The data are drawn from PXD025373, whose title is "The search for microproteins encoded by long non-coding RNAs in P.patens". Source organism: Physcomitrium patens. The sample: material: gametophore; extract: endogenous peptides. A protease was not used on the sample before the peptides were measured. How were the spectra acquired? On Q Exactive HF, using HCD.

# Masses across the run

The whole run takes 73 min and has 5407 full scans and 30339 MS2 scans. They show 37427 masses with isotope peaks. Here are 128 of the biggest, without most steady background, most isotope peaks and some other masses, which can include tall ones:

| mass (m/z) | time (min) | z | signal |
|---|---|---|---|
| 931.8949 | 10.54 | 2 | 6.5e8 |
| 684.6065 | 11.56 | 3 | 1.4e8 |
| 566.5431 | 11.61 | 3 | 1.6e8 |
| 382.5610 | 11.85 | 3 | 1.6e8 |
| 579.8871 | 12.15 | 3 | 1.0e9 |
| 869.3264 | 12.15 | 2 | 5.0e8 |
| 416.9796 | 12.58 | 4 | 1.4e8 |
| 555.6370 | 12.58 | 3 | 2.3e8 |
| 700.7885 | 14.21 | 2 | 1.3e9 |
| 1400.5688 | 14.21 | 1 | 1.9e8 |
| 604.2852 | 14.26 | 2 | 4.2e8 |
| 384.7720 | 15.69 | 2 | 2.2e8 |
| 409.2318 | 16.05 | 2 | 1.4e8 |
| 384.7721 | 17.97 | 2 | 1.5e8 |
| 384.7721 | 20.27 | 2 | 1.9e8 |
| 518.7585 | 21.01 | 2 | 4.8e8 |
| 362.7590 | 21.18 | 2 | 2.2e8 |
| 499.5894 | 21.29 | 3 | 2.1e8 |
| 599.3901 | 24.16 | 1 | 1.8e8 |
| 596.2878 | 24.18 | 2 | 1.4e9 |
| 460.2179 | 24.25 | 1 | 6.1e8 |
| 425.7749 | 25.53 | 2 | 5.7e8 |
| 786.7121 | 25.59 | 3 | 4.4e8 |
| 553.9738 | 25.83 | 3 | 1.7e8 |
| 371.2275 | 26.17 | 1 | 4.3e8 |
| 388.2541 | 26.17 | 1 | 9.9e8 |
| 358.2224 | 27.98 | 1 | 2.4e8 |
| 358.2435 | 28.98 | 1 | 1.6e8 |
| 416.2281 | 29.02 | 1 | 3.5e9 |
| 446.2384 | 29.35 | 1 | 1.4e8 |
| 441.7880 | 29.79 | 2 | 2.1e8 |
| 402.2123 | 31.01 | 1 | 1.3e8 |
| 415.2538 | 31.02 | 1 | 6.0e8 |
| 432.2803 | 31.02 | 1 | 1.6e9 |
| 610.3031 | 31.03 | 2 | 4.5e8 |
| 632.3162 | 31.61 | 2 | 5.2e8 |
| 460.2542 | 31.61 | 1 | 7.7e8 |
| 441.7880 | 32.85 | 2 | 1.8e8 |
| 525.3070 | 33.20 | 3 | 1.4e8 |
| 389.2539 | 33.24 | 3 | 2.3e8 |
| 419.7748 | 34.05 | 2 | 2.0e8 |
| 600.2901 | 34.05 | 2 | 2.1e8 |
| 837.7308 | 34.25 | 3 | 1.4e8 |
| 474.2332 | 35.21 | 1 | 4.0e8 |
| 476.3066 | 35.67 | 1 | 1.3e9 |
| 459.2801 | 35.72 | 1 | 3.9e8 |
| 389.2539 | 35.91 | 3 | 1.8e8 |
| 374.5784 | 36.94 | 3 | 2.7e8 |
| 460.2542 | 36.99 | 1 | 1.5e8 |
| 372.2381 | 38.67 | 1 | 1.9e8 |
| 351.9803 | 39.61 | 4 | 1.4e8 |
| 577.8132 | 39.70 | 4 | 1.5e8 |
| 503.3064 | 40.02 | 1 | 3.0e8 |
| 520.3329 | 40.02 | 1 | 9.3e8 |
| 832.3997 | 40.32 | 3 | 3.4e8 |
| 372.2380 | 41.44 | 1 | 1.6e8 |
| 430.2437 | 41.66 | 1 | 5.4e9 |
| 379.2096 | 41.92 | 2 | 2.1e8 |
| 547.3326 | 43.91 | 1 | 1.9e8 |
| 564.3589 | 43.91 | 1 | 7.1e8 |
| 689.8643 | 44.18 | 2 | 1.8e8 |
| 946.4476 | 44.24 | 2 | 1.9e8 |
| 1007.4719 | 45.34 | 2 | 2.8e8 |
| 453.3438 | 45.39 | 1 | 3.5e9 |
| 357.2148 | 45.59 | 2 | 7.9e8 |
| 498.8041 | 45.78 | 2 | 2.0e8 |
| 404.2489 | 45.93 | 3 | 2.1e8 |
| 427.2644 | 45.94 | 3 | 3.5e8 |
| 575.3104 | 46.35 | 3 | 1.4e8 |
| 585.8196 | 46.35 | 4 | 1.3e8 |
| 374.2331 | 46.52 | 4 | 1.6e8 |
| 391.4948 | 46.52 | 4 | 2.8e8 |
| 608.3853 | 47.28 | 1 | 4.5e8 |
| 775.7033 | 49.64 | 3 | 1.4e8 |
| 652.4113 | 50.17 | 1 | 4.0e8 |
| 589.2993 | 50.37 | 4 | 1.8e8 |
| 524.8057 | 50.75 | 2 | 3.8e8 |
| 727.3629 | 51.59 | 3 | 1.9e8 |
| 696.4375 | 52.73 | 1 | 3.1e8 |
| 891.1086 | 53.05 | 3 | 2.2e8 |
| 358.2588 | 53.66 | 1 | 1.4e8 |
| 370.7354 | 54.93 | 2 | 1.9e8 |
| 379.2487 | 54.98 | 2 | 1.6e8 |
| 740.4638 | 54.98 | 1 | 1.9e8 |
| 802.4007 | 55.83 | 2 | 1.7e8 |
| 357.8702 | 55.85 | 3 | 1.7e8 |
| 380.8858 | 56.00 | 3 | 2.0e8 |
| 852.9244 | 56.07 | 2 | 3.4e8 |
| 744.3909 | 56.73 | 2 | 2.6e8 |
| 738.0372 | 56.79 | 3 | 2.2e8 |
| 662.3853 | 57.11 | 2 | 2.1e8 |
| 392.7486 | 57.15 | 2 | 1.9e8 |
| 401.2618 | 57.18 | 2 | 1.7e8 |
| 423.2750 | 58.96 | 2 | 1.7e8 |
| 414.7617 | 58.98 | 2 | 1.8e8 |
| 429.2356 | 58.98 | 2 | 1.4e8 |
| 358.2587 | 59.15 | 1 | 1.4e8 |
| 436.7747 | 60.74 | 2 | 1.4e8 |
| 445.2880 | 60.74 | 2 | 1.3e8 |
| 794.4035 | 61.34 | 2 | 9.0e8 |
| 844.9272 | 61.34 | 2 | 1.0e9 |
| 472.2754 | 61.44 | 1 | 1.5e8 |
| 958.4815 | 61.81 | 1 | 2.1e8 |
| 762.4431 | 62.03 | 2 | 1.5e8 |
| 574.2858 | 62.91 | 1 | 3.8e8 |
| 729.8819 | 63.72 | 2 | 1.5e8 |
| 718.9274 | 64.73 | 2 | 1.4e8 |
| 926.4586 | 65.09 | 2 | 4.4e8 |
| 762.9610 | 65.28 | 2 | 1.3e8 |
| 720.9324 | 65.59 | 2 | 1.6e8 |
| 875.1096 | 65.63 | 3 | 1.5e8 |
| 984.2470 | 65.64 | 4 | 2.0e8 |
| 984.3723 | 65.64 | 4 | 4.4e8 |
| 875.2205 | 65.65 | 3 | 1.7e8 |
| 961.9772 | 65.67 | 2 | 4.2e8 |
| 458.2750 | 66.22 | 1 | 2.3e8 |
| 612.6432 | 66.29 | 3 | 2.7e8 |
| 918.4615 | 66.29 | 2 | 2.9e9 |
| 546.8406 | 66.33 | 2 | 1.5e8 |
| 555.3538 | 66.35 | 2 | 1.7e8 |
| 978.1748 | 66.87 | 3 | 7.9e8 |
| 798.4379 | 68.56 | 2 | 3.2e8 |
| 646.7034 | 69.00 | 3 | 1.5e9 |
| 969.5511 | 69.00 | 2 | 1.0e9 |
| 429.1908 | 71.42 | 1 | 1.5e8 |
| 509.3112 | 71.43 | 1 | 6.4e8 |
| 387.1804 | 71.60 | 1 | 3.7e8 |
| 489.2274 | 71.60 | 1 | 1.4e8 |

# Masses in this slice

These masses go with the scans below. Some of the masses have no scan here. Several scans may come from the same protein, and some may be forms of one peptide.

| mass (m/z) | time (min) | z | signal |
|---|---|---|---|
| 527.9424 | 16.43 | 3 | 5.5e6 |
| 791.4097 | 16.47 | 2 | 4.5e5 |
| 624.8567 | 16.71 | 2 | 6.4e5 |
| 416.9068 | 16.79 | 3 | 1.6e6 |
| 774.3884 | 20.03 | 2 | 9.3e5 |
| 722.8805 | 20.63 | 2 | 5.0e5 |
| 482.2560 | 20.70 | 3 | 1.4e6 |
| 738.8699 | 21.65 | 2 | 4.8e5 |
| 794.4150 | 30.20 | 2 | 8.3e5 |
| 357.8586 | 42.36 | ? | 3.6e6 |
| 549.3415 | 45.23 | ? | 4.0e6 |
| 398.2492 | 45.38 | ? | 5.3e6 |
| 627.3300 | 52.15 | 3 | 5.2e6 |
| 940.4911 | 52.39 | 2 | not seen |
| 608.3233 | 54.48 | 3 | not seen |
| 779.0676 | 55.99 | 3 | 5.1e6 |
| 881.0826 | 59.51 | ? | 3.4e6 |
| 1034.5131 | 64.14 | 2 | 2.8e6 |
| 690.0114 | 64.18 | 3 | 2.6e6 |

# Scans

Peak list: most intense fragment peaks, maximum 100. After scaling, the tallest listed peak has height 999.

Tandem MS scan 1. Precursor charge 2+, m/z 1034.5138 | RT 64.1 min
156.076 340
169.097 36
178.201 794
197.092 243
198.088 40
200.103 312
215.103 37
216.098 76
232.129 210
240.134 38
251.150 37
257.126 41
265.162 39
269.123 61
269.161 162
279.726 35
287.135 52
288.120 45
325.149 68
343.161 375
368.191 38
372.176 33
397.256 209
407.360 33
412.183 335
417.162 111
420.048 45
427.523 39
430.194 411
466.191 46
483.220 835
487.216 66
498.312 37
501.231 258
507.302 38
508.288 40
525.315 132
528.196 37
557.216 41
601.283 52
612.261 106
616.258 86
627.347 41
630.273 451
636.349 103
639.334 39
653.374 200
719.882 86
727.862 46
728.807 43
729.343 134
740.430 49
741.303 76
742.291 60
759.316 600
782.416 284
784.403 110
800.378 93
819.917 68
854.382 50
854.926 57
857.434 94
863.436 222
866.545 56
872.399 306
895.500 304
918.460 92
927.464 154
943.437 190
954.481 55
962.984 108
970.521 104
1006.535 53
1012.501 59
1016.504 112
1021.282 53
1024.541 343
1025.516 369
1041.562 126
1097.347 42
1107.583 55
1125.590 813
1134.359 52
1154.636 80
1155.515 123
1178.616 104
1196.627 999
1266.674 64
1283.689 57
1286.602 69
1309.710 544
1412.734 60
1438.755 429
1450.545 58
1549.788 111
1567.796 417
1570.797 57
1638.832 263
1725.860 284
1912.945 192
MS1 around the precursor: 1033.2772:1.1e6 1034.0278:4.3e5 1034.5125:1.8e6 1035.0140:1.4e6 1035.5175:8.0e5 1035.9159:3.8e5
Peak identities:
| m/z | ion |
|---|---|
| 156.076 | y1 +H |
| 269.161 | y2 +L |
| 397.256 | y3 +K |
| 525.315 | y4 +Q |
| 653.374 | y5 +Q |
| 782.416 | y6 +E |
| 895.500 | y7 +L |
| 1024.541 | y8 +E |
| 1125.590 | y9 +T |
| 1196.627 | y10 +A |
| 1309.710 | y11 +L |
| 1438.755 | y12 +E |
| 719.882 | y12++ |
| 1567.796 | y13 +E |
| 784.403 | y13++ |
| 1638.832 | y14 +A |
| 819.917 | y14++ |
| 1725.860 | y15 +S |
| 863.436 | y15++ |
| 927.464 | y16++ +Q |
| 962.984 | y17++ +A |
| 215.103 | b2 +(ac)-TA |
| 343.161 | b3 +Q |
| 430.194 | b4 +S |
| 501.231 | b5 +A |
| 630.273 | b6 +E |
| 759.316 | b7 +E |
| 872.399 | b8 +L |
| 943.437 | b9 +A |
| 1286.602 | b12 +TEL |
| 1912.945 | b17 |
| 251.150 | y2-H2O |
| 507.302 | y4-H2O |
| 508.288 | y4-NH3 |
| 636.349 | y5-NH3 |
| 1006.535 | y8-H2O |
| 1107.583 | y9-H2O |
| 1178.616 | y10-H2O |
| 1549.788 | y13-H2O |
| 854.926 | y15-NH3++ |
| 918.460 | y16-H2O++ |
| 197.092 | b2-H2O |
| 325.149 | b3-H2O |
| 412.183 | b4-H2O |
| 483.220 | b5-H2O |
| 612.261 | b6-H2O |
| 741.303 | b7-H2O |
| 742.291 | b7-NH3 |
| 854.382 | b8-H2O |
| 1155.515 | b11-H2O |
| 1025.516 | p-H2O++ |
| 198.088 | QS-H2O internal |
| 200.103 | AQ internal |
| 216.098 | QS internal |
| 257.126 | QQ internal |
| 269.123 | AQS-H2O internal |
| 287.135 | AQS internal |
| 288.120 | SAE internal |
| 372.176 | EEL internal |
| 417.162 | SAEE internal |
Sequence: (ac)-TAQSAEELATELEQQKLH - 99%

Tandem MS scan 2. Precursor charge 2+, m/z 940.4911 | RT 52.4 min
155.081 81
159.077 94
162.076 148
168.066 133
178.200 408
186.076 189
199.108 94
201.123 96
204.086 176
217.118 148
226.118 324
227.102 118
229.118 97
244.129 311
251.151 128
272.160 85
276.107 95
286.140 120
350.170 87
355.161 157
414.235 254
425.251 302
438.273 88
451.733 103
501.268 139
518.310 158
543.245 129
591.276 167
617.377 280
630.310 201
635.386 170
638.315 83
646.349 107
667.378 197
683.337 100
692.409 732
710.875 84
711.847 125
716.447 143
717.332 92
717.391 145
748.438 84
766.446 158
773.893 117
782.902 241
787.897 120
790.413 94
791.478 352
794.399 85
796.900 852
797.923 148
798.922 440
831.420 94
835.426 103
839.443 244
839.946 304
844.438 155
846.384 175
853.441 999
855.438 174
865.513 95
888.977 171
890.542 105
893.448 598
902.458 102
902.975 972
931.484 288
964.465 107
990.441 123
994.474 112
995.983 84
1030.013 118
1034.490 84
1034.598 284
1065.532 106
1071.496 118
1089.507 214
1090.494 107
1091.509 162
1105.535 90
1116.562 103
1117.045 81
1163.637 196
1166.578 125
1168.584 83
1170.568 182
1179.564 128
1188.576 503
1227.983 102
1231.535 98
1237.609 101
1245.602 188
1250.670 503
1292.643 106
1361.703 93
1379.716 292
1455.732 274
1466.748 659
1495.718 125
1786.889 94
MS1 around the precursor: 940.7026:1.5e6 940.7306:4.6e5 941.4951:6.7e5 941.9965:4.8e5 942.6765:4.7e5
Peak identities:
| m/z | ion |
|---|---|
| 425.251 | y4 |
| 635.386 | y6 +PL |
| 692.409 | y7 +G |
| 791.478 | y8 +V |
| 890.542 | y9 +V |
| 1034.598 | y11 +GS |
| 1163.637 | y12 +E |
| 1250.670 | y13 +S |
| 1379.716 | y14 +E |
| 1466.748 | y15 +S |
| 797.923 | y16++ +K |
| 855.438 | y17++ +D |
| 286.140 | b3 +GLD |
| 414.235 | b4 +K |
| 501.268 | b5 +S |
| 630.310 | b6 +E |
| 846.384 | b8 +SE |
| 990.441 | b10 +GS |
| 1089.507 | b11 +V |
| 1188.576 | b12 +V |
| 1245.602 | b13 +G |
| 1455.732 | b15 +PL |
| 796.900 | b16++ +H |
| 853.441 | b17++ +L |
| 902.975 | b18++ +V |
| 1361.703 | y14-H2O |
| 1071.496 | b11-H2O |
| 1170.568 | b12-H2O |
| 787.897 | b16-H2O++ |
| 844.438 | b17-H2O++ |
| 931.484 | p-H2O++ |
| 155.081 | GP internal |
| 201.123 | LD-CO internal |
| 229.118 | LD internal |
| 244.129 | DK internal |
| 251.151 | LH internal |
Sequence: GLDKSESEGSVVGPLHLVG - 99%

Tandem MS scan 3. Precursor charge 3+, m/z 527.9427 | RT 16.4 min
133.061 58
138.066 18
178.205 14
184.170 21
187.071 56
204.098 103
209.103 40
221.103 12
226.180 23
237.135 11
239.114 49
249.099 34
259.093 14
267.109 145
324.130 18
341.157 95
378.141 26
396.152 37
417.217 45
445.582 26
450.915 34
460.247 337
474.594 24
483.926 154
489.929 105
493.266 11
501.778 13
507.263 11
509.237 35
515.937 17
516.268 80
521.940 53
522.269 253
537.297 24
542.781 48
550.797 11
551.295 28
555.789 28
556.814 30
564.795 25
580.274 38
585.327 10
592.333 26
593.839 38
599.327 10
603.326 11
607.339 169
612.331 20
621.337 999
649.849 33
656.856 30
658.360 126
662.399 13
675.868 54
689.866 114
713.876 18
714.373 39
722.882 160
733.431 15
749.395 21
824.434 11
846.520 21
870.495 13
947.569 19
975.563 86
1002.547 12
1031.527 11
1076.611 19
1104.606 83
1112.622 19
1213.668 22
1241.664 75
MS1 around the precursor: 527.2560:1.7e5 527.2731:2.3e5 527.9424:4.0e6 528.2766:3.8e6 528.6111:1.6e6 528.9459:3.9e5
Peak identities:
| m/z | ion |
|---|---|
| 133.061 | y1 +N |
| 204.098 | y2 +A |
| 341.157 | y3 +H |
| 551.295 | y5 +PI |
| 749.395 | y7 +PT |
| 1002.547 | y9 +PR |
| 501.778 | y9++ |
| 537.297 | y10++ +A |
| 593.839 | y11++ +I |
| 658.360 | y12++ +E |
| 722.882 | y13++ +E |
| 267.109 | b2 +HE |
| 396.152 | b3 +E |
| 509.237 | b4 +I |
| 580.274 | b5 +A |
| 417.217 | b7++ +PR |
| 1031.527 | b9 +PT |
| 516.268 | b9++ |
| 564.795 | b10++ +P |
| 1241.664 | b11 +I |
| 621.337 | b11++ |
| 689.866 | b12++ +H |
| 187.071 | y2-NH3 |
| 324.130 | y3-NH3 |
| 493.266 | y9-NH3++ |
| 585.327 | y11-NH3++ |
| 649.849 | y12-NH3++ |
| 713.876 | y13-H2O++ |
| 714.373 | y13-NH3++ |
| 249.099 | b2-H2O |
| 378.141 | b3-H2O |
| 507.263 | b9-H2O++ |
| 555.789 | b10-H2O++ |
| 612.331 | b11-H2O++ |
| 239.114 | a2 |
| 1213.668 | a11 |
| 521.940 | p-H2O+++ |
| 522.269 | p-NH3+++ |
| 209.103 | HA internal |
| 259.093 | EE internal |
| 662.399 | PRPTPI internal |
Sequence: HEEIAPRPTPIHAN - 99%

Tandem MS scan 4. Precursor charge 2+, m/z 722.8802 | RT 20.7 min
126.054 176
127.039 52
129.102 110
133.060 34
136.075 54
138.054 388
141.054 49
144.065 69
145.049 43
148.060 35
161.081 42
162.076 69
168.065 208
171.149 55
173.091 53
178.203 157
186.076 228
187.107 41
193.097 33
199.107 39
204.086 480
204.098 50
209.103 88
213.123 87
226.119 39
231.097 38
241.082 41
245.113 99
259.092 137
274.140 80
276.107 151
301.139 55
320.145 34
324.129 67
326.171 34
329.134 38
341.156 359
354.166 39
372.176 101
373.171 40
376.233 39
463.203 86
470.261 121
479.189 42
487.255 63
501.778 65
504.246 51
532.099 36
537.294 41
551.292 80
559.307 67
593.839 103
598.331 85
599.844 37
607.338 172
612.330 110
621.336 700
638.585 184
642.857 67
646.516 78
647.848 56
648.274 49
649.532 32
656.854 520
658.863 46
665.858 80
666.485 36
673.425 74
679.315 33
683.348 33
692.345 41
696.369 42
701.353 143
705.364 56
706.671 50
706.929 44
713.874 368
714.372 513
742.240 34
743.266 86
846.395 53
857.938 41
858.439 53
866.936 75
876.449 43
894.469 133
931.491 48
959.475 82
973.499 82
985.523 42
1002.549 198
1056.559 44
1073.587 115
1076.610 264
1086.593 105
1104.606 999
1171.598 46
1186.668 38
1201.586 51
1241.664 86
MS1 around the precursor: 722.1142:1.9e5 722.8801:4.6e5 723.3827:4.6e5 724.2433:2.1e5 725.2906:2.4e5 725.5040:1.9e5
Against scan 3, the neutral mass is about 137.06 Da lighter. Recurring here: that scan's y1, y2, y3, y5, y9, y9++, y10++ and y11++. Shifted by that mass, divided by the ion's charge: scan 3's b3 to 259.092 (b2 here), b4 to 372.176 (b3 here), b9 to 894.469 (b8 here), b11 to 1104.606 (b10 here), b12++ to 621.336 (b11++ here).
Peak identities:
| m/z | ion |
|---|---|
| 133.060 | y1 +N |
| 204.098 | y2 +A |
| 341.156 | y3 +H |
| 551.292 | y5 +PI |
| 1002.549 | y9 |
| 501.778 | y9++ |
| 1073.587 | y10 +A |
| 537.294 | y10++ |
| 1186.668 | y11 +I |
| 593.839 | y11++ |
| 259.092 | b2 +EE |
| 372.176 | b3 +I |
| 696.369 | b6 +APR |
| 894.469 | b8 +PT |
| 1104.606 | b10 +PI |
| 1241.664 | b11 +H |
| 621.336 | b11++ |
| 656.854 | b12++ +A |
| 324.129 | y3-NH3 |
| 985.523 | y9-NH3 |
| 1056.559 | y10-NH3 |
| 241.082 | b2-H2O |
| 354.166 | b3-H2O |
| 876.449 | b8-H2O |
| 487.255 | b9-H2O++ |
| 1086.593 | b10-H2O |
| 612.330 | b11-H2O++ |
| 647.848 | b12-H2O++ |
| 231.097 | a2 |
| 1076.610 | a10 |
| 713.874 | p-H2O++ |
| 714.372 | p-NH3++ |
| 199.107 | PT internal |
| 209.103 | HA internal |
Sequence: EEIAPRPTPIHAN - 99%

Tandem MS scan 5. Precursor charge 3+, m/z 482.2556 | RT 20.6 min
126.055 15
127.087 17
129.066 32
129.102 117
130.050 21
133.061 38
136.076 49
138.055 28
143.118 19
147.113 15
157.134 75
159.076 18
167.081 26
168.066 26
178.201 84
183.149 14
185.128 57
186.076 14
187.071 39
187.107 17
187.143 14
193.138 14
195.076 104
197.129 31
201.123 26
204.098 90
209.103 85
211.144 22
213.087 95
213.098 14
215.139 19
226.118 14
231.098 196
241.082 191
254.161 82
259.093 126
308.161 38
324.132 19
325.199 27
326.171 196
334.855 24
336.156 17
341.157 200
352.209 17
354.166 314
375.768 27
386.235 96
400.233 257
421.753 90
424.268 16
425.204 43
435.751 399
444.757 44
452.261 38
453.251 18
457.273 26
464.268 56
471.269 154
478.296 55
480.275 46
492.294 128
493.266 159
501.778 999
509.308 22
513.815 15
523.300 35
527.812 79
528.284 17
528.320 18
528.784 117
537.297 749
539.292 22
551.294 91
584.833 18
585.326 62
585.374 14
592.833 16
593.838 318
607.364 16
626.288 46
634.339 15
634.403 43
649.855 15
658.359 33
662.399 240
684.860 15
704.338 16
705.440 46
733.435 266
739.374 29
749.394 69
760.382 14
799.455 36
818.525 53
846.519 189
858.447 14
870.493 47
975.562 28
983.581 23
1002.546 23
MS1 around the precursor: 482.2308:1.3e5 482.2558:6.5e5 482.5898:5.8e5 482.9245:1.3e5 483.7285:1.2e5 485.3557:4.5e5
Same neutral mass as scan 4, at another charge and at about the same time. The peaks in common include scan 4's y1, y2, y3, y5, y9, y9++, y10++ and y11++.
Peak identities:
| m/z | ion |
|---|---|
| 133.061 | y1 +N |
| 204.098 | y2 +A |
| 341.157 | y3 +H |
| 551.294 | y5 +PI |
| 749.394 | y7 +PT |
| 453.251 | y8++ +R |
| 1002.546 | y9 +P |
| 501.778 | y9++ |
| 537.297 | y10++ +A |
| 593.838 | y11++ +I |
| 658.359 | y12++ +E |
| 259.093 | b2 +EE |
| 187.071 | y2-NH3 |
| 324.132 | y3-NH3 |
| 493.266 | y9-NH3++ |
| 528.784 | y10-NH3++ |
| 584.833 | y11-H2O++ |
| 585.326 | y11-NH3++ |
| 241.082 | b2-H2O |
| 354.166 | b3-H2O |
| 425.204 | b4-H2O |
| 231.098 | a2 |
| 157.134 | IA-CO internal |
| 183.149 | PI-CO internal |
| 185.128 | IA internal |
| 209.103 | HA internal |
| 211.144 | PI internal |
| 254.161 | PR internal |
| 325.199 | APR internal |
| 452.261 | PRPT internal |
| 662.399 | PRPTPI internal |
Sequence: EEIAPRPTPIHAN - 99%

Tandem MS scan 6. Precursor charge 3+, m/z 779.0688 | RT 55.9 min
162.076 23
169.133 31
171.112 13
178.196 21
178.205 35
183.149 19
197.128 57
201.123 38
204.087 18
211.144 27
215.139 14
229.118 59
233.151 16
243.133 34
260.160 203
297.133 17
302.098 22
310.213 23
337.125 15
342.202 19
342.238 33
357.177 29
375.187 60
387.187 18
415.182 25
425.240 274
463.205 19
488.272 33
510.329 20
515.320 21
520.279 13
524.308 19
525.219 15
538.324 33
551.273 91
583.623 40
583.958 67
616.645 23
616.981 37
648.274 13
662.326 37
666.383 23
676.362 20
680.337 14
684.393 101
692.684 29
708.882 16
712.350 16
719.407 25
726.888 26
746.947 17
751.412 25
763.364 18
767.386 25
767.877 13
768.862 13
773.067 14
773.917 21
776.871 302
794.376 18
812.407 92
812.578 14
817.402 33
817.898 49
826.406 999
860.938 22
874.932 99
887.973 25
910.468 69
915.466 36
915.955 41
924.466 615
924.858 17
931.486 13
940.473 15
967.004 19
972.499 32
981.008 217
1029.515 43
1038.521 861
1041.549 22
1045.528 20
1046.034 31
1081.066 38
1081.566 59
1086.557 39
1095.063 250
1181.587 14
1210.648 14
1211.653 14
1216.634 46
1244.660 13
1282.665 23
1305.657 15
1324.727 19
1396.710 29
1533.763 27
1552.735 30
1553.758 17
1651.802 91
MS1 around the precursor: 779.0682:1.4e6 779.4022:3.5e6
Peak identities:
| m/z | ion |
|---|---|
| 260.160 | y2 +LQ |
| 375.187 | y3 +D |
| 488.272 | y4 +I |
| 684.393 | y6 +PV |
| 302.098 | b3 +(ac)-GSD |
| 415.182 | b4 +L |
| 680.337 | b6 +KH |
| 794.376 | b7 +N |
| 712.350 | b13++ |
| 1552.735 | b14 +E |
| 776.871 | b14++ |
| 1651.802 | b15 +V |
| 826.406 | b15++ |
| 874.932 | b16++ +P |
| 924.466 | b17++ +V |
| 981.008 | b18++ +I |
| 1038.521 | b19++ +D |
| 1095.063 | b20++ +L |
| 243.133 | y2-NH3 |
| 357.177 | y3-H2O |
| 666.383 | y6-H2O |
| 662.326 | b6-H2O |
| 817.402 | b15-H2O++ |
| 817.898 | b15-NH3++ |
| 915.466 | b17-H2O++ |
| 915.955 | b17-NH3++ |
| 972.499 | b18-NH3++ |
| 1029.515 | b19-H2O++ |
| 1086.557 | b20-NH3++ |
| 387.187 | a4 |
| 773.067 | p-H2O+++ |
| 169.133 | VP-CO internal |
| 197.128 | VP internal |
| 201.123 | DL-CO internal |
| 229.118 | DL internal |
| 310.213 | PVI internal |
| 342.202 | LEV internal |
| 425.240 | EVPV internal |
| 538.324 | PVIDL internal |
Sequence: (ac)-GSDLKHNGSSRELEVPVIDLQ - 99%

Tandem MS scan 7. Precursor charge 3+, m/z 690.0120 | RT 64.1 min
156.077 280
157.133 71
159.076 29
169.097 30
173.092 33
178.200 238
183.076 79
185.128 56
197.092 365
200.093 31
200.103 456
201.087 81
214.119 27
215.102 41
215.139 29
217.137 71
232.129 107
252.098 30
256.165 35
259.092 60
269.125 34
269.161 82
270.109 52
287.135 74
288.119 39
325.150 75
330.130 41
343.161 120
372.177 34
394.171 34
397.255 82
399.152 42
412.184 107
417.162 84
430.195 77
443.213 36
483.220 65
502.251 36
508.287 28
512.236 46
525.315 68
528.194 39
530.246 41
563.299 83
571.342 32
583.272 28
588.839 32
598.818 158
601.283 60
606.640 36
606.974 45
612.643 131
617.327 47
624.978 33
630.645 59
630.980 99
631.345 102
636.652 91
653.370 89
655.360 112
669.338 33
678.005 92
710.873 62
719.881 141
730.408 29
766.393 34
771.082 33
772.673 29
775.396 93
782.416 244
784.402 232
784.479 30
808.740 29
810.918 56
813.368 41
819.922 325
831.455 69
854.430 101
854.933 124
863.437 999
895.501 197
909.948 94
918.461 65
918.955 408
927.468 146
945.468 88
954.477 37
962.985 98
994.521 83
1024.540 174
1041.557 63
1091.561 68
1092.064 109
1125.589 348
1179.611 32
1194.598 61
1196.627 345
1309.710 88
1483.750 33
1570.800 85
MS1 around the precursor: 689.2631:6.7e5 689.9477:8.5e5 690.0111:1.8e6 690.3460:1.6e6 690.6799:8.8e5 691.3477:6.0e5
The same neutral mass as scan 1, in a different charge state and at about the same time. The peaks in common include that scan's y10, y11, y12++, y13++, y14++, y15++, y16++ and y17++.
Peak identities:
| m/z | ion |
|---|---|
| 156.077 | y1 +H |
| 269.161 | y2 +L |
| 397.255 | y3 +K |
| 525.315 | y4 +Q |
| 653.370 | y5 +Q |
| 782.416 | y6 +E |
| 895.501 | y7 +L |
| 1024.540 | y8 +E |
| 1125.589 | y9 +T |
| 563.299 | y9++ |
| 1196.627 | y10 +A |
| 598.818 | y10++ |
| 1309.710 | y11 +L |
| 655.360 | y11++ |
| 719.881 | y12++ +E |
| 784.402 | y13++ +E |
| 819.922 | y14++ +A |
| 863.437 | y15++ +S |
| 927.468 | y16++ +Q |
| 962.985 | y17++ +A |
| 215.102 | b2 +(ac)-TA |
| 343.161 | b3 +Q |
| 430.195 | b4 +S |
| 508.287 | y4-NH3 |
| 1179.611 | y10-NH3 |
| 710.873 | y12-H2O++ |
| 775.396 | y13-H2O++ |
| 810.918 | y14-H2O++ |
| 854.430 | y15-H2O++ |
| 918.461 | y16-H2O++ |
| 918.955 | y16-NH3++ |
| 954.477 | y17-NH3++ |
| 197.092 | b2-H2O |
| 325.150 | b3-H2O |
| 412.184 | b4-H2O |
| 483.220 | b5-H2O |
| 157.133 | LA-CO internal |
| 159.076 | SA internal |
| 173.092 | AT internal |
| 183.076 | AE-H2O internal |
| 185.128 | LA internal |
| 200.103 | AQ internal |
| 201.087 | AE internal |
| 259.092 | EE internal |
| 269.125 | AQS-H2O internal |
| 270.109 | SAE-H2O internal |
| 287.135 | AQS internal |
| 288.119 | SAE internal |
| 330.130 | AEE internal |
| 372.177 | EEL internal |
| 417.162 | SAEE internal |
| 443.213 | AEEL internal |
| 854.933 | y15-H2O++ M+1 |
Sequence: (ac)-TAQSAEELATELEQQKLH - 99%

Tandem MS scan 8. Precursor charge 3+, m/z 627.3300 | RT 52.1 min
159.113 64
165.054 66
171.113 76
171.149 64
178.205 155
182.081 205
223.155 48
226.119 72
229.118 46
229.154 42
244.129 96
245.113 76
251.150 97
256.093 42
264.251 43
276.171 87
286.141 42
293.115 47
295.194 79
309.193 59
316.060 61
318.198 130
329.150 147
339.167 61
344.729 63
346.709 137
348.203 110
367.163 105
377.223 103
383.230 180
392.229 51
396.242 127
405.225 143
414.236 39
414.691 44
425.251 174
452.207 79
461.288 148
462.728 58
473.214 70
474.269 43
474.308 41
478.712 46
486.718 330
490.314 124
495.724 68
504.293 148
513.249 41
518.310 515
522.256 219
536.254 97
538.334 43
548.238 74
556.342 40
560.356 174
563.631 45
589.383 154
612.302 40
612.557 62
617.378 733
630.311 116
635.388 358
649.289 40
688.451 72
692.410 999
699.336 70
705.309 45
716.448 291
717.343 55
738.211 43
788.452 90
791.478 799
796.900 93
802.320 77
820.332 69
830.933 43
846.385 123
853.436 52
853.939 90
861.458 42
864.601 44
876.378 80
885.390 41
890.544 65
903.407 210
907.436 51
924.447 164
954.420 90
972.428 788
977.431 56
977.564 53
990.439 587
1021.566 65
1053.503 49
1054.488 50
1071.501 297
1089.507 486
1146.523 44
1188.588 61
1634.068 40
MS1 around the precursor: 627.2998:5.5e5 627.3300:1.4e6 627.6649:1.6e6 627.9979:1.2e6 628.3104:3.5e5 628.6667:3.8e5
The same neutral mass as scan 2, at another charge and at about the same time. Recurring here: that scan's b11, b16++, b17++, y4, y6, y7, y8 and y9.
Peak identities:
| m/z | ion |
|---|---|
| 425.251 | y4 |
| 538.334 | y5 +L |
| 635.388 | y6 +P |
| 318.198 | y6++ |
| 692.410 | y7 +G |
| 346.709 | y7++ |
| 791.478 | y8 +V |
| 396.242 | y8++ |
| 890.544 | y9 +V |
| 171.113 | b2 +GL |
| 286.141 | b3 +D |
| 414.236 | b4 +K |
| 630.311 | b6 +SE |
| 717.343 | b7 +S |
| 846.385 | b8 +E |
| 903.407 | b9 +G |
| 452.207 | b9++ |
| 990.439 | b10 +S |
| 495.724 | b10++ |
| 1089.507 | b11 +V |
| 796.900 | b16++ |
| 853.436 | b17++ +L |
| 612.302 | b6-H2O |
| 699.336 | b7-H2O |
| 414.691 | b8-H2O++ |
| 885.390 | b9-H2O |
| 972.428 | b10-H2O |
| 486.718 | b10-H2O++ |
| 1071.501 | b11-H2O |
| 536.254 | b11-H2O++ |
| 223.155 | LH-CO internal |
| 229.118 | LD internal |
| 244.129 | DK internal |
| 251.150 | LH internal |
| 348.203 | PLH internal |
| 405.225 | GPLH internal |
| 461.288 | PLHL internal |
| 560.356 | PLHLV internal |
| 853.939 | b17++ M+1 |
Sequence: GLDKSESEGSVVGPLHLVG - 99%

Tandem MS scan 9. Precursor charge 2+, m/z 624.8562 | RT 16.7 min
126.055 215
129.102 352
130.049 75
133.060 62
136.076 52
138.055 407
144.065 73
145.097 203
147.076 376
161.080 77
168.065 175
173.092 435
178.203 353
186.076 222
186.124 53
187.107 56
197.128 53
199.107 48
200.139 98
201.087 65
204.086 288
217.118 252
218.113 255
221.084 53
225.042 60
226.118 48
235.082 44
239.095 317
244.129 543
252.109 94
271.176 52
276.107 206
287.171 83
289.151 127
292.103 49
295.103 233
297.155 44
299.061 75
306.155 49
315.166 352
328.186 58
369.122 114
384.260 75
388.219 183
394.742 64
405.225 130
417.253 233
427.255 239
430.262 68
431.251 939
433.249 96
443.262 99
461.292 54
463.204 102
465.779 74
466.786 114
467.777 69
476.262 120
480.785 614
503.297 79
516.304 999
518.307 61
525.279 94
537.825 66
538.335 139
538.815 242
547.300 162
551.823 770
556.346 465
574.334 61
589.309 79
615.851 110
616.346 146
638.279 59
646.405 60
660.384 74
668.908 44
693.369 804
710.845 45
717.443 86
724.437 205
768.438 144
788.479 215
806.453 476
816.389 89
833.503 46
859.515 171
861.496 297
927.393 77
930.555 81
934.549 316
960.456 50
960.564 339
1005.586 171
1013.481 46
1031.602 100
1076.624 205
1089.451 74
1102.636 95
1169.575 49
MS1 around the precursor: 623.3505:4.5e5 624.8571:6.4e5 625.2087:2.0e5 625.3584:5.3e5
Peak identities:
| m/z | ion |
|---|---|
| 147.076 | y1 +Q |
| 218.113 | y2 +A |
| 289.151 | y3 +A |
| 388.219 | y4 +V |
| 525.279 | y5 +H |
| 693.369 | y7 +PA |
| 806.453 | y8 +L |
| 934.549 | y9 +K |
| 467.777 | y9++ |
| 1005.586 | y10 +A |
| 503.297 | y10++ |
| 1076.624 | y11 +A |
| 538.815 | y11++ |
| 574.334 | y12++ +A |
| 173.092 | b2 +TA |
| 244.129 | b3 +A |
| 315.166 | b4 +A |
| 443.262 | b5 +K |
| 556.346 | b6 +L |
| 724.437 | b8 +PA |
| 861.496 | b9 +H |
| 431.251 | b9++ |
| 960.564 | b10 +V |
| 480.785 | b10++ |
| 1031.602 | b11 +A |
| 516.304 | b11++ |
| 1102.636 | b12 +A |
| 551.823 | b12++ |
| 130.049 | y1-NH3 |
| 201.087 | y2-NH3 |
| 226.118 | b3-H2O |
| 297.155 | b4-H2O |
| 538.335 | b6-H2O |
| 145.097 | a2 |
| 287.171 | a4 |
| 833.503 | a9 |
| 615.851 | p-H2O++ |
| 616.346 | p-NH3++ |
| 200.139 | AK internal |
| 271.176 | AAK internal |
| 306.155 | PAH internal |
| 384.260 | AAKL internal |
| 405.225 | PAHV internal |
| 476.262 | PAHVA internal |
| 547.300 | PAHVAA internal |
Sequence: TAAAKLPAHVAAQ - 99%

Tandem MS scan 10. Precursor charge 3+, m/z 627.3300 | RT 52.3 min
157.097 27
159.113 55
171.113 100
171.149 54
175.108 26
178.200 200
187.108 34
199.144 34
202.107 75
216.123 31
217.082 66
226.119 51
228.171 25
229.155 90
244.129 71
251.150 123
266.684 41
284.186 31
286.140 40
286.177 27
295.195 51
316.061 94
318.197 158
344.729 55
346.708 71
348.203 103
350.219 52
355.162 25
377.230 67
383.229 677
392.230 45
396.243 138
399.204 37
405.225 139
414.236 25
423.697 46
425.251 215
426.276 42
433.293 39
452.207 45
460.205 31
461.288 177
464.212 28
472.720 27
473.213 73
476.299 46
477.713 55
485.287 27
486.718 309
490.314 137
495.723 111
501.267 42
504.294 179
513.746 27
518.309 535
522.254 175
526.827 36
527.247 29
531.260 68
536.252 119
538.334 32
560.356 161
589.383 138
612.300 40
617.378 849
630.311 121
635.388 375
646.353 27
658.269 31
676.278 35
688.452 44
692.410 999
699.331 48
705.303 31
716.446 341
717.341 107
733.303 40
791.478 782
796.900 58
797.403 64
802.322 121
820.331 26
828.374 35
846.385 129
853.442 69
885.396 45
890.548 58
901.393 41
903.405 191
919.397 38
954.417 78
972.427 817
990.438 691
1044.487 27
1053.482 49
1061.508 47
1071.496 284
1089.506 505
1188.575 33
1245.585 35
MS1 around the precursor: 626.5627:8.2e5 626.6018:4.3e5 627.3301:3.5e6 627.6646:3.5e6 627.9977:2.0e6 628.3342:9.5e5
The same precursor as scan 8 and at about the same time. The peaks in common include that scan's y5, y6, y6++, y7, y7++, y8, y8++ and y9.
Peak identities:
| m/z | ion |
|---|---|
| 175.108 | y2 +VG |
| 425.251 | y4 +HL |
| 538.334 | y5 +L |
| 635.388 | y6 +P |
| 318.197 | y6++ |
| 692.410 | y7 +G |
| 346.708 | y7++ |
| 791.478 | y8 +V |
| 396.243 | y8++ |
| 890.548 | y9 +V |
| 171.113 | b2 +GL |
| 286.140 | b3 +D |
| 414.236 | b4 +K |
| 501.267 | b5 +S |
| 630.311 | b6 +E |
| 717.341 | b7 +S |
| 846.385 | b8 +E |
| 423.697 | b8++ |
| 903.405 | b9 +G |
| 452.207 | b9++ |
| 990.438 | b10 +S |
| 495.723 | b10++ |
| 1089.506 | b11 +V |
| 1188.575 | b12 +V |
| 796.900 | b16++ |
| 853.442 | b17++ +L |
| 157.097 | y2-H2O |
| 612.300 | b6-H2O |
| 699.331 | b7-H2O |
| 828.374 | b8-H2O |
| 885.396 | b9-H2O |
| 972.427 | b10-H2O |
| 486.718 | b10-H2O++ |
| 1071.496 | b11-H2O |
| 536.252 | b11-H2O++ |
| 1061.508 | a11 |
| 159.113 | SV-CO internal |
| 171.149 | VV-CO internal |
| 187.108 | SV internal |
| 199.144 | VV internal |
| 217.082 | SE internal |
| 244.129 | DK internal |
| 251.150 | LH internal |
| 286.177 | SVV internal |
| 348.203 | PLH internal |
| 350.219 | HLV internal |
| 405.225 | GPLH internal |
| 460.205 | DKSE internal |
| 461.288 | PLHL internal |
| 560.356 | PLHLV internal |
| 797.403 | b16++ M+1 |
Sequence: GLDKSESEGSVVGPLHLVG - 99%

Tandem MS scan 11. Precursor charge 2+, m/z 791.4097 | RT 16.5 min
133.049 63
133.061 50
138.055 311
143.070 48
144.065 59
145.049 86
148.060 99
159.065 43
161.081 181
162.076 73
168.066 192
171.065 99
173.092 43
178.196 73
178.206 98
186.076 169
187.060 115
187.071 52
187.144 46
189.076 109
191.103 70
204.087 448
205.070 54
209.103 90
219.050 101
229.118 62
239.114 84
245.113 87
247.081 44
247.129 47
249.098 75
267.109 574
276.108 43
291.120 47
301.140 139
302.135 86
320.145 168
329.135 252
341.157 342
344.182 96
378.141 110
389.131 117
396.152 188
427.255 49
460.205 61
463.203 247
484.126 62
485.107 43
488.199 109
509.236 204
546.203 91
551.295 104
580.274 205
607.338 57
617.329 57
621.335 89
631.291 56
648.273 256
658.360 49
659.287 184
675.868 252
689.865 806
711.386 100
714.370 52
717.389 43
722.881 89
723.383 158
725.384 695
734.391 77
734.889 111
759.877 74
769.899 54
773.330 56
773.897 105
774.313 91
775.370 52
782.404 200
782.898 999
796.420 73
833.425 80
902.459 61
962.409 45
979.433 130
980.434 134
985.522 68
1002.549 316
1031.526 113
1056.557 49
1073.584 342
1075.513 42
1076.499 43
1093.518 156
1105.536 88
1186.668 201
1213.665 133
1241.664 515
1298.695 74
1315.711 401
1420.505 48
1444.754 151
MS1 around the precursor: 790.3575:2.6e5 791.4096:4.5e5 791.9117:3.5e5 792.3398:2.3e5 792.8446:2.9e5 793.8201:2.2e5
Same neutral mass as scan 3, at another charge and at about the same time. The peaks in common include scan 3's b11++, b12++, y1, y3, y5, y9, y12++ and y13++.
Peak identities:
| m/z | ion |
|---|---|
| 133.061 | y1 +N |
| 341.157 | y3 +HA |
| 551.295 | y5 +PI |
| 1002.549 | y9 |
| 1073.584 | y10 +A |
| 1186.668 | y11 +I |
| 1315.711 | y12 +E |
| 658.360 | y12++ |
| 1444.754 | y13 +E |
| 722.881 | y13++ |
| 267.109 | b2 +HE |
| 396.152 | b3 +E |
| 509.236 | b4 +I |
| 580.274 | b5 +A |
| 833.425 | b7 +PR |
| 1031.526 | b9 +PT |
| 1241.664 | b11 +PI |
| 621.335 | b11++ |
| 689.865 | b12++ +H |
| 725.384 | b13++ +A |
| 187.071 | y2-NH3 |
| 985.522 | y9-NH3 |
| 1056.557 | y10-NH3 |
| 1298.695 | y12-NH3 |
| 714.370 | y13-NH3++ |
| 249.098 | b2-H2O |
| 378.141 | b3-H2O |
| 239.114 | a2 |
| 1213.665 | a11 |
| 782.404 | p-H2O++ |
| 782.898 | p-NH3++ |
| 209.103 | HA internal |
Sequence: HEEIAPRPTPIHAN - 99%

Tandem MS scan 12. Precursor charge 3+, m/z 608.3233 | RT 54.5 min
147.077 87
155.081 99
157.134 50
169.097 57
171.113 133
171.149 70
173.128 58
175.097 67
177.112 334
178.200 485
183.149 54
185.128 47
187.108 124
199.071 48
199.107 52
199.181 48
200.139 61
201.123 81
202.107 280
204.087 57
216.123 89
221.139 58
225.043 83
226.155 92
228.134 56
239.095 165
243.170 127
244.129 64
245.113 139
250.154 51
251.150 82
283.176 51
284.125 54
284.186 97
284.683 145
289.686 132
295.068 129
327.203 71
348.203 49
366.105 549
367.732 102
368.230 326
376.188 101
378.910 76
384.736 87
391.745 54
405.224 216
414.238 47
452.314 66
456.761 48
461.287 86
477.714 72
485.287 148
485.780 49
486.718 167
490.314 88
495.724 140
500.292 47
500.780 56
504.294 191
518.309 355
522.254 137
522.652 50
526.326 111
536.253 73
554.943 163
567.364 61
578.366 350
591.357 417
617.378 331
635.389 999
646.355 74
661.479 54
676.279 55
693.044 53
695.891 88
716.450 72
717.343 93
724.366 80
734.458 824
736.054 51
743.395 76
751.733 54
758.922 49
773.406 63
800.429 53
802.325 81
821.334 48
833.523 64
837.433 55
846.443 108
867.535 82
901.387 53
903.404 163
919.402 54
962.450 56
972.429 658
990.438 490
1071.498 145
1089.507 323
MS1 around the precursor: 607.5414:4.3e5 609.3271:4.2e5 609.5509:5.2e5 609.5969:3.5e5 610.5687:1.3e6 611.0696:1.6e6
Against scan 2, the neutral mass is about 57.02 Da lighter. Recurring here: that scan's b4, b10 and b11. Shifted by that mass: scan 2's y4 to 368.230 (y3 here), y6 to 578.366 (y5 here), y7 to 635.389 (y6 here), y8 to 734.458 (y7 here), y9 to 833.523 (y8 here).
Peak identities:
| m/z | ion |
|---|---|
| 368.230 | y3 +HLV |
| 578.366 | y5 +PL |
| 289.686 | y5++ |
| 635.389 | y6 +G |
| 734.458 | y7 +V |
| 367.732 | y7++ |
| 833.523 | y8 +V |
| 171.113 | b2 +GL |
| 414.238 | b4 +DK |
| 717.343 | b7 +SES |
| 903.404 | b9 +EG |
| 990.438 | b10 +S |
| 495.724 | b10++ |
| 1089.507 | b11 +V |
| 199.107 | b4-NH3++ |
| 972.429 | b10-H2O |
| 486.718 | b10-H2O++ |
| 1071.498 | b11-H2O |
| 536.253 | b11-H2O++ |
| 962.450 | a10 |
| 244.129 | GSV internal |
| 348.203 | PLH internal |
| 405.224 | GPLH internal |
| 461.287 | PLHL internal |
Sequence: GLDKSESEGSVVGPLHLV - 99%

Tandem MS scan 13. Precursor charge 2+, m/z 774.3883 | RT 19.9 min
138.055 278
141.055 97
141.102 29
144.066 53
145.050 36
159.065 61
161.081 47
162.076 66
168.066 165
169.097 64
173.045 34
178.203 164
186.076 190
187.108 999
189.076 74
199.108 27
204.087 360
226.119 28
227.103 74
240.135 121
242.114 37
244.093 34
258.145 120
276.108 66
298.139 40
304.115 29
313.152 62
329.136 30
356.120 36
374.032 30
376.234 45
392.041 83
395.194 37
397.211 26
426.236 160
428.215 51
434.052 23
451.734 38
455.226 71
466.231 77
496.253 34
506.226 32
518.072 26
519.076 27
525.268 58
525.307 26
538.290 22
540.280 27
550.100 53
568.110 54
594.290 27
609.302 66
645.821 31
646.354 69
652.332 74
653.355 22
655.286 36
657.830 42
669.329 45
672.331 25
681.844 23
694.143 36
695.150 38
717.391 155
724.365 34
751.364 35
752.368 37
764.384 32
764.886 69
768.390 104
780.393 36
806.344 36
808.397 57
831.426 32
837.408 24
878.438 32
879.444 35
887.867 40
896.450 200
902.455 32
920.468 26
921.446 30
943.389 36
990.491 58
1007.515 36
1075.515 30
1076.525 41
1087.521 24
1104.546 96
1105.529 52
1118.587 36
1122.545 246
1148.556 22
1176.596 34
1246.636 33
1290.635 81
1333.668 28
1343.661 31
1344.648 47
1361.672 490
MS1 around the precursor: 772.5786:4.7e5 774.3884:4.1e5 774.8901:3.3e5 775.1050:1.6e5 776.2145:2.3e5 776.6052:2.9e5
Peak identities:
| m/z | ion |
|---|---|
| 187.108 | y2 +PA |
| 258.145 | y3 +A |
| 426.236 | y5 +PA |
| 652.332 | y7 +PE |
| 780.393 | y8 +Q |
| 1176.596 | y12 |
| 244.093 | b2 +DQ |
| 540.280 | b5 +KPA |
| 768.390 | b7 +EV |
| 896.450 | b8 +Q |
| 1122.545 | b10 +PE |
| 1290.635 | b12 +PA |
| 645.821 | b12++ |
| 1361.672 | b13 +A |
| 169.097 | y2-H2O |
| 240.135 | y3-H2O |
| 990.491 | y10-H2O |
| 751.364 | b7-NH3 |
| 878.438 | b8-H2O |
| 1343.661 | b13-H2O |
| 1344.648 | b13-NH3 |
| 672.331 | b13-H2O++ |
| 199.108 | PE-CO internal |
| 226.119 | QP internal |
| 227.103 | PE internal |
| 298.139 | PAE internal |
| 395.194 | PEPA internal |
| 397.211 | PAEV internal |
| 428.215 | AEVQ internal |
| 466.231 | PEPAA internal |
| 525.268 | PAEVQ internal |
| 879.444 | b8-H2O M+1 |
Sequence: DQKPAEVQPEPAAPA - 99%

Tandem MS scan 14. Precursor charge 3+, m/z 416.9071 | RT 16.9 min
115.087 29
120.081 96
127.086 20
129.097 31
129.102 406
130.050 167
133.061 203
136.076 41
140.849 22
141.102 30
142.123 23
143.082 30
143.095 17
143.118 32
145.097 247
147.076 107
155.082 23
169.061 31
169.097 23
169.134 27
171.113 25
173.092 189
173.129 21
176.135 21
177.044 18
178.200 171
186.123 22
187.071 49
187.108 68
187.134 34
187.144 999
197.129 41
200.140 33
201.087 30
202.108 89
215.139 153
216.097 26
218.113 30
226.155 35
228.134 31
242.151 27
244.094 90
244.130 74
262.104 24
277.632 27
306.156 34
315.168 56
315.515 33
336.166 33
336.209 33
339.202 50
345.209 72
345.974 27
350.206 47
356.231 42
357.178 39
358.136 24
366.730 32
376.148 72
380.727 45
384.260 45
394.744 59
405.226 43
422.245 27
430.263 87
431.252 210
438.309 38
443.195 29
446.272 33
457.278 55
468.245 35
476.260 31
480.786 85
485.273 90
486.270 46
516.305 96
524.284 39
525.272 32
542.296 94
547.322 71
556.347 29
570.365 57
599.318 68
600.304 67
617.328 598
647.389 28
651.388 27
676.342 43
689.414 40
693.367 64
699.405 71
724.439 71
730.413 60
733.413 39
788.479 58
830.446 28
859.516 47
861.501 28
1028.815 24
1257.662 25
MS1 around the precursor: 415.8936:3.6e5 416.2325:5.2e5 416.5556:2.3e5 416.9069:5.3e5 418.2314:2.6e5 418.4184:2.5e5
Same neutral mass as scan 9, in a different charge state and at about the same time. Shared peaks include scan 9's b9, b9++, b10++, b11++, y1, y2, y5 and y7.
Peak identities:
| m/z | ion |
|---|---|
| 147.076 | y1 +Q |
| 218.113 | y2 +A |
| 525.272 | y5 +HVA |
| 693.367 | y7 +PA |
| 173.092 | b2 +TA |
| 244.130 | b3 +A |
| 315.168 | b4 +A |
| 556.347 | b6 +KL |
| 724.439 | b8 +PA |
| 861.501 | b9 +H |
| 431.252 | b9++ |
| 480.786 | b10++ +V |
| 516.305 | b11++ +A |
| 130.050 | y1-NH3 |
| 201.087 | y2-NH3 |
| 676.342 | y7-NH3 |
| 155.082 | b2-H2O |
| 422.245 | b9-H2O++ |
| 145.097 | a2 |
| 242.151 | VAA internal |
| 306.156 | PAH internal |
| 384.260 | AAKL internal |
| 405.226 | PAHV internal |
| 476.260 | PAHVA internal |
Sequence: TAAAKLPAHVAAQ - 99%

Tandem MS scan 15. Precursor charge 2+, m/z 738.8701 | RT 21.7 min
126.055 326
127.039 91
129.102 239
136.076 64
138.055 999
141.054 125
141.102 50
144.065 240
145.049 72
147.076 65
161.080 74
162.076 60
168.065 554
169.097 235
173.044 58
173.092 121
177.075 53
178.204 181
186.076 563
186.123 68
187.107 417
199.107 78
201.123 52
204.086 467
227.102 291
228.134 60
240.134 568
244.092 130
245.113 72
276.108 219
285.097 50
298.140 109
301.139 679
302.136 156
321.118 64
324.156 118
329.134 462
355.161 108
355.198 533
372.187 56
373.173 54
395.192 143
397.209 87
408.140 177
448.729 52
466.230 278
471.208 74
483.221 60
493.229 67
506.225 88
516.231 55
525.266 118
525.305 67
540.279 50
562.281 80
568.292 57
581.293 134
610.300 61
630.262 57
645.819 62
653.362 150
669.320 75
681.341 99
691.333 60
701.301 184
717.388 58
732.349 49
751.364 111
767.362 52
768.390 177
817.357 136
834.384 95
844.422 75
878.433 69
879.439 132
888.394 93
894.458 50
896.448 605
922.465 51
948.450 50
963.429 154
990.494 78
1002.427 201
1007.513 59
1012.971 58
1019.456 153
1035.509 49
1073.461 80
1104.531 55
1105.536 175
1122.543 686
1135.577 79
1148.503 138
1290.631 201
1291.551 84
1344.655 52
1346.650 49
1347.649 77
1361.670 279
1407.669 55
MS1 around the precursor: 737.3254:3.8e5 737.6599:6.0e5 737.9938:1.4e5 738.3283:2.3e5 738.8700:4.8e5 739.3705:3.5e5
Relative to scan 13, this peptide measures about 71.04 Da lighter. Shared peaks include scan 13's b2, b5, b7, b8, b10, b12, b12++ and b13. Moved by the same mass: that scan's y3 to 187.107 (y2 here), y5 to 355.198 (y4 here), y7 to 581.293 (y6 here).
Peak identities:
| m/z | ion |
|---|---|
| 187.107 | y2 +AP |
| 355.198 | y4 +PA |
| 581.293 | y6 +PE |
| 244.092 | b2 +DQ |
| 372.187 | b3 +K |
| 540.279 | b5 +PA |
| 669.320 | b6 +E |
| 768.390 | b7 +V |
| 896.448 | b8 +Q |
| 448.729 | b8++ |
| 1122.543 | b10 +PE |
| 610.300 | b11++ +P |
| 1290.631 | b12 +A |
| 645.819 | b12++ |
| 1361.670 | b13 +A |
| 681.341 | b13++ |
| 169.097 | y2-H2O |
| 240.134 | y3-H2O |
| 466.230 | y5-H2O |
| 990.494 | y10-H2O |
| 355.161 | b3-NH3 |
| 751.364 | b7-NH3 |
| 878.433 | b8-H2O |
| 1104.531 | b10-H2O |
| 1344.655 | b13-NH3 |
| 298.140 | PAE internal |
| 324.156 | PEP internal |
| 395.192 | PEPA internal |
| 397.209 | PAEV internal |
| 525.266 | PAEVQ internal |
Sequence: DQKPAEVQPEPAAP - 99%

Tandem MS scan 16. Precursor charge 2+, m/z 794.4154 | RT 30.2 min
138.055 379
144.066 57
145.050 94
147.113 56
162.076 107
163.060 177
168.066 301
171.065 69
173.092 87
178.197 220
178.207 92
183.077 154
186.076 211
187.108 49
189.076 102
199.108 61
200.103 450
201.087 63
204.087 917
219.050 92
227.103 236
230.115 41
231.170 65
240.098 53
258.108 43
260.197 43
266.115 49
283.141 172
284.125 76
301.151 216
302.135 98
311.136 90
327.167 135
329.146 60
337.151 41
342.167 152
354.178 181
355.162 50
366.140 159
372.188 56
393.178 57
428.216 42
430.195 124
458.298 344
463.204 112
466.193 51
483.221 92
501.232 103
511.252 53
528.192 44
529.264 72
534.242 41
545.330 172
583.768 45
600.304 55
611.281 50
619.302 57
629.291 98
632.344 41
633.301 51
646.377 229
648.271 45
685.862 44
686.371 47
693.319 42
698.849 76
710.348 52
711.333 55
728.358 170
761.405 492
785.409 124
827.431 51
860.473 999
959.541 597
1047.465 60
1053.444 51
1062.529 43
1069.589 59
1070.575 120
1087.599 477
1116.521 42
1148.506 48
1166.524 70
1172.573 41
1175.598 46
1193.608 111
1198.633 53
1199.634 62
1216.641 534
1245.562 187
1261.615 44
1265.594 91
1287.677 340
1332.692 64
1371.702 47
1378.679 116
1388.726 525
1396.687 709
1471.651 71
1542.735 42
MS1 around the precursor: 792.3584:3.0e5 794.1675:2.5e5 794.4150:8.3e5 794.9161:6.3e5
Peak identities:
| m/z | ion |
|---|---|
| 147.113 | y1 +K |
| 260.197 | y2 +I |
| 458.298 | y4 +PT |
| 545.330 | y5 +S |
| 646.377 | y6 +T |
| 761.405 | y7 +D |
| 860.473 | y8 +V |
| 959.541 | y9 +V |
| 1087.599 | y10 +Q |
| 1216.641 | y11 +E |
| 1287.677 | y12 +A |
| 1388.726 | y13 +T |
| 200.103 | b2 +AQ |
| 301.151 | b3 +T |
| 372.188 | b4 +A |
| 501.232 | b5 +E |
| 629.291 | b6 +Q |
| 728.358 | b7 +V |
| 827.431 | b8 +V |
| 1069.589 | y10-H2O |
| 1070.575 | y10-NH3 |
| 1198.633 | y11-H2O |
| 1371.702 | y13-NH3 |
| 685.862 | y13-H2O++ |
| 183.077 | b2-NH3 |
| 283.141 | b3-H2O |
| 284.125 | b3-NH3 |
| 354.178 | b4-H2O |
| 355.162 | b4-NH3 |
| 483.221 | b5-H2O |
| 611.281 | b6-H2O |
| 710.348 | b7-H2O |
| 711.333 | b7-NH3 |
| 785.409 | p-H2O++ |
| 173.092 | TA internal |
| 199.108 | PT internal |
| 201.087 | AE internal |
| 230.115 | QT internal |
| 240.098 | EQ-H2O internal |
| 258.108 | EQ internal |
| 302.135 | TAE internal |
| 311.136 | AEQ-H2O internal |
| 329.146 | AEQ internal |
| 428.216 | AEQV internal |
| 430.195 | QTAE internal |
| 1199.634 | y11-H2O M+1 |
Sequence: AQTAEQVVDTSPTIK - 99%

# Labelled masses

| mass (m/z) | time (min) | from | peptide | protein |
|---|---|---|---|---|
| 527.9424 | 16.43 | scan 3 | HEEIAPRPTPIHAN | Proteasome subunit beta (A0A2K1J1D8) |
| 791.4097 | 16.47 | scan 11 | HEEIAPRPTPIHAN | Proteasome subunit beta (A0A2K1J1D8) |
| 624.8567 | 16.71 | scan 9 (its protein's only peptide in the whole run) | TAAAKLPAHVAAQ | Cytochrome c oxidase subunit 5C (A9SCN6) (rests on one peptide) |
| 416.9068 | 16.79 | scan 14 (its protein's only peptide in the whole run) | TAAAKLPAHVAAQ | Cytochrome c oxidase subunit 5C (A9SCN6) (rests on one peptide) |
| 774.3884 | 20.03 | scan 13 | DQKPAEVQPEPAAPA | Arf-GAP domain-containing protein (A0A7I4D671) |
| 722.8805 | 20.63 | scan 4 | EEIAPRPTPIHAN | Proteasome subunit beta (A0A2K1J1D8) |
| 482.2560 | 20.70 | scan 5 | EEIAPRPTPIHAN | Proteasome subunit beta (A0A2K1J1D8) |
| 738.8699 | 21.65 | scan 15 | DQKPAEVQPEPAAP | Arf-GAP domain-containing protein (A0A7I4D671) |
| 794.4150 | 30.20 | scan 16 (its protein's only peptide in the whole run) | AQTAEQVVDTSPTIK | Ubiquinol-cytochrome c chaperone domain-containing protein (A0A2K1K6G2) (rests on one peptide) |
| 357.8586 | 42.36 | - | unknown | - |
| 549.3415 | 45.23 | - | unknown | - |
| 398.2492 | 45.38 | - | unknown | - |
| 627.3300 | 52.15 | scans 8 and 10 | GLDKSESEGSVVGPLHLVG | 4-hydroxyphenylpyruvate dioxygenase (A9RPY0) |
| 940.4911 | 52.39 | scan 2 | GLDKSESEGSVVGPLHLVG | 4-hydroxyphenylpyruvate dioxygenase (A9RPY0) |
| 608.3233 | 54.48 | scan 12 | GLDKSESEGSVVGPLHLV | 4-hydroxyphenylpyruvate dioxygenase (A9RPY0) |
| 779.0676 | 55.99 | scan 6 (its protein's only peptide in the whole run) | (ac)-GSDLKHNGSSRELEVPVIDLQ | Fe2OG dioxygenase domain-containing protein (A9TPX8) (rests on one peptide) |
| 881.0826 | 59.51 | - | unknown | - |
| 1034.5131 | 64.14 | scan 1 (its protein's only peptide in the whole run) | (ac)-TAQSAEELATELEQQKLH | NAC-A/B domain-containing protein (A0A2K1IJI9) (rests on one peptide) |
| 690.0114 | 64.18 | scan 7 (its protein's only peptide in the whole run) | (ac)-TAQSAEELATELEQQKLH | NAC-A/B domain-containing protein (A0A2K1IJI9) (rests on one peptide) |

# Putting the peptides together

- Scans 2, 8, 10 and 12: 2 peptides of 4-hydroxyphenylpyruvate dioxygenase (LOC112279802, A9RPY0). These scans cover residues 2-20 of its 433 residues.
- Scans 3, 4, 5 and 11: 2 peptides of Proteasome subunit beta (LOC112294957, A0A2K1J1D8). These scans cover residues 214-227 of its 227 residues.
- Scans 13 and 15: 2 peptides of Arf-GAP domain-containing protein (LOC112278966, A0A7I4D671). These scans cover residues 258-272 of its 463 residues.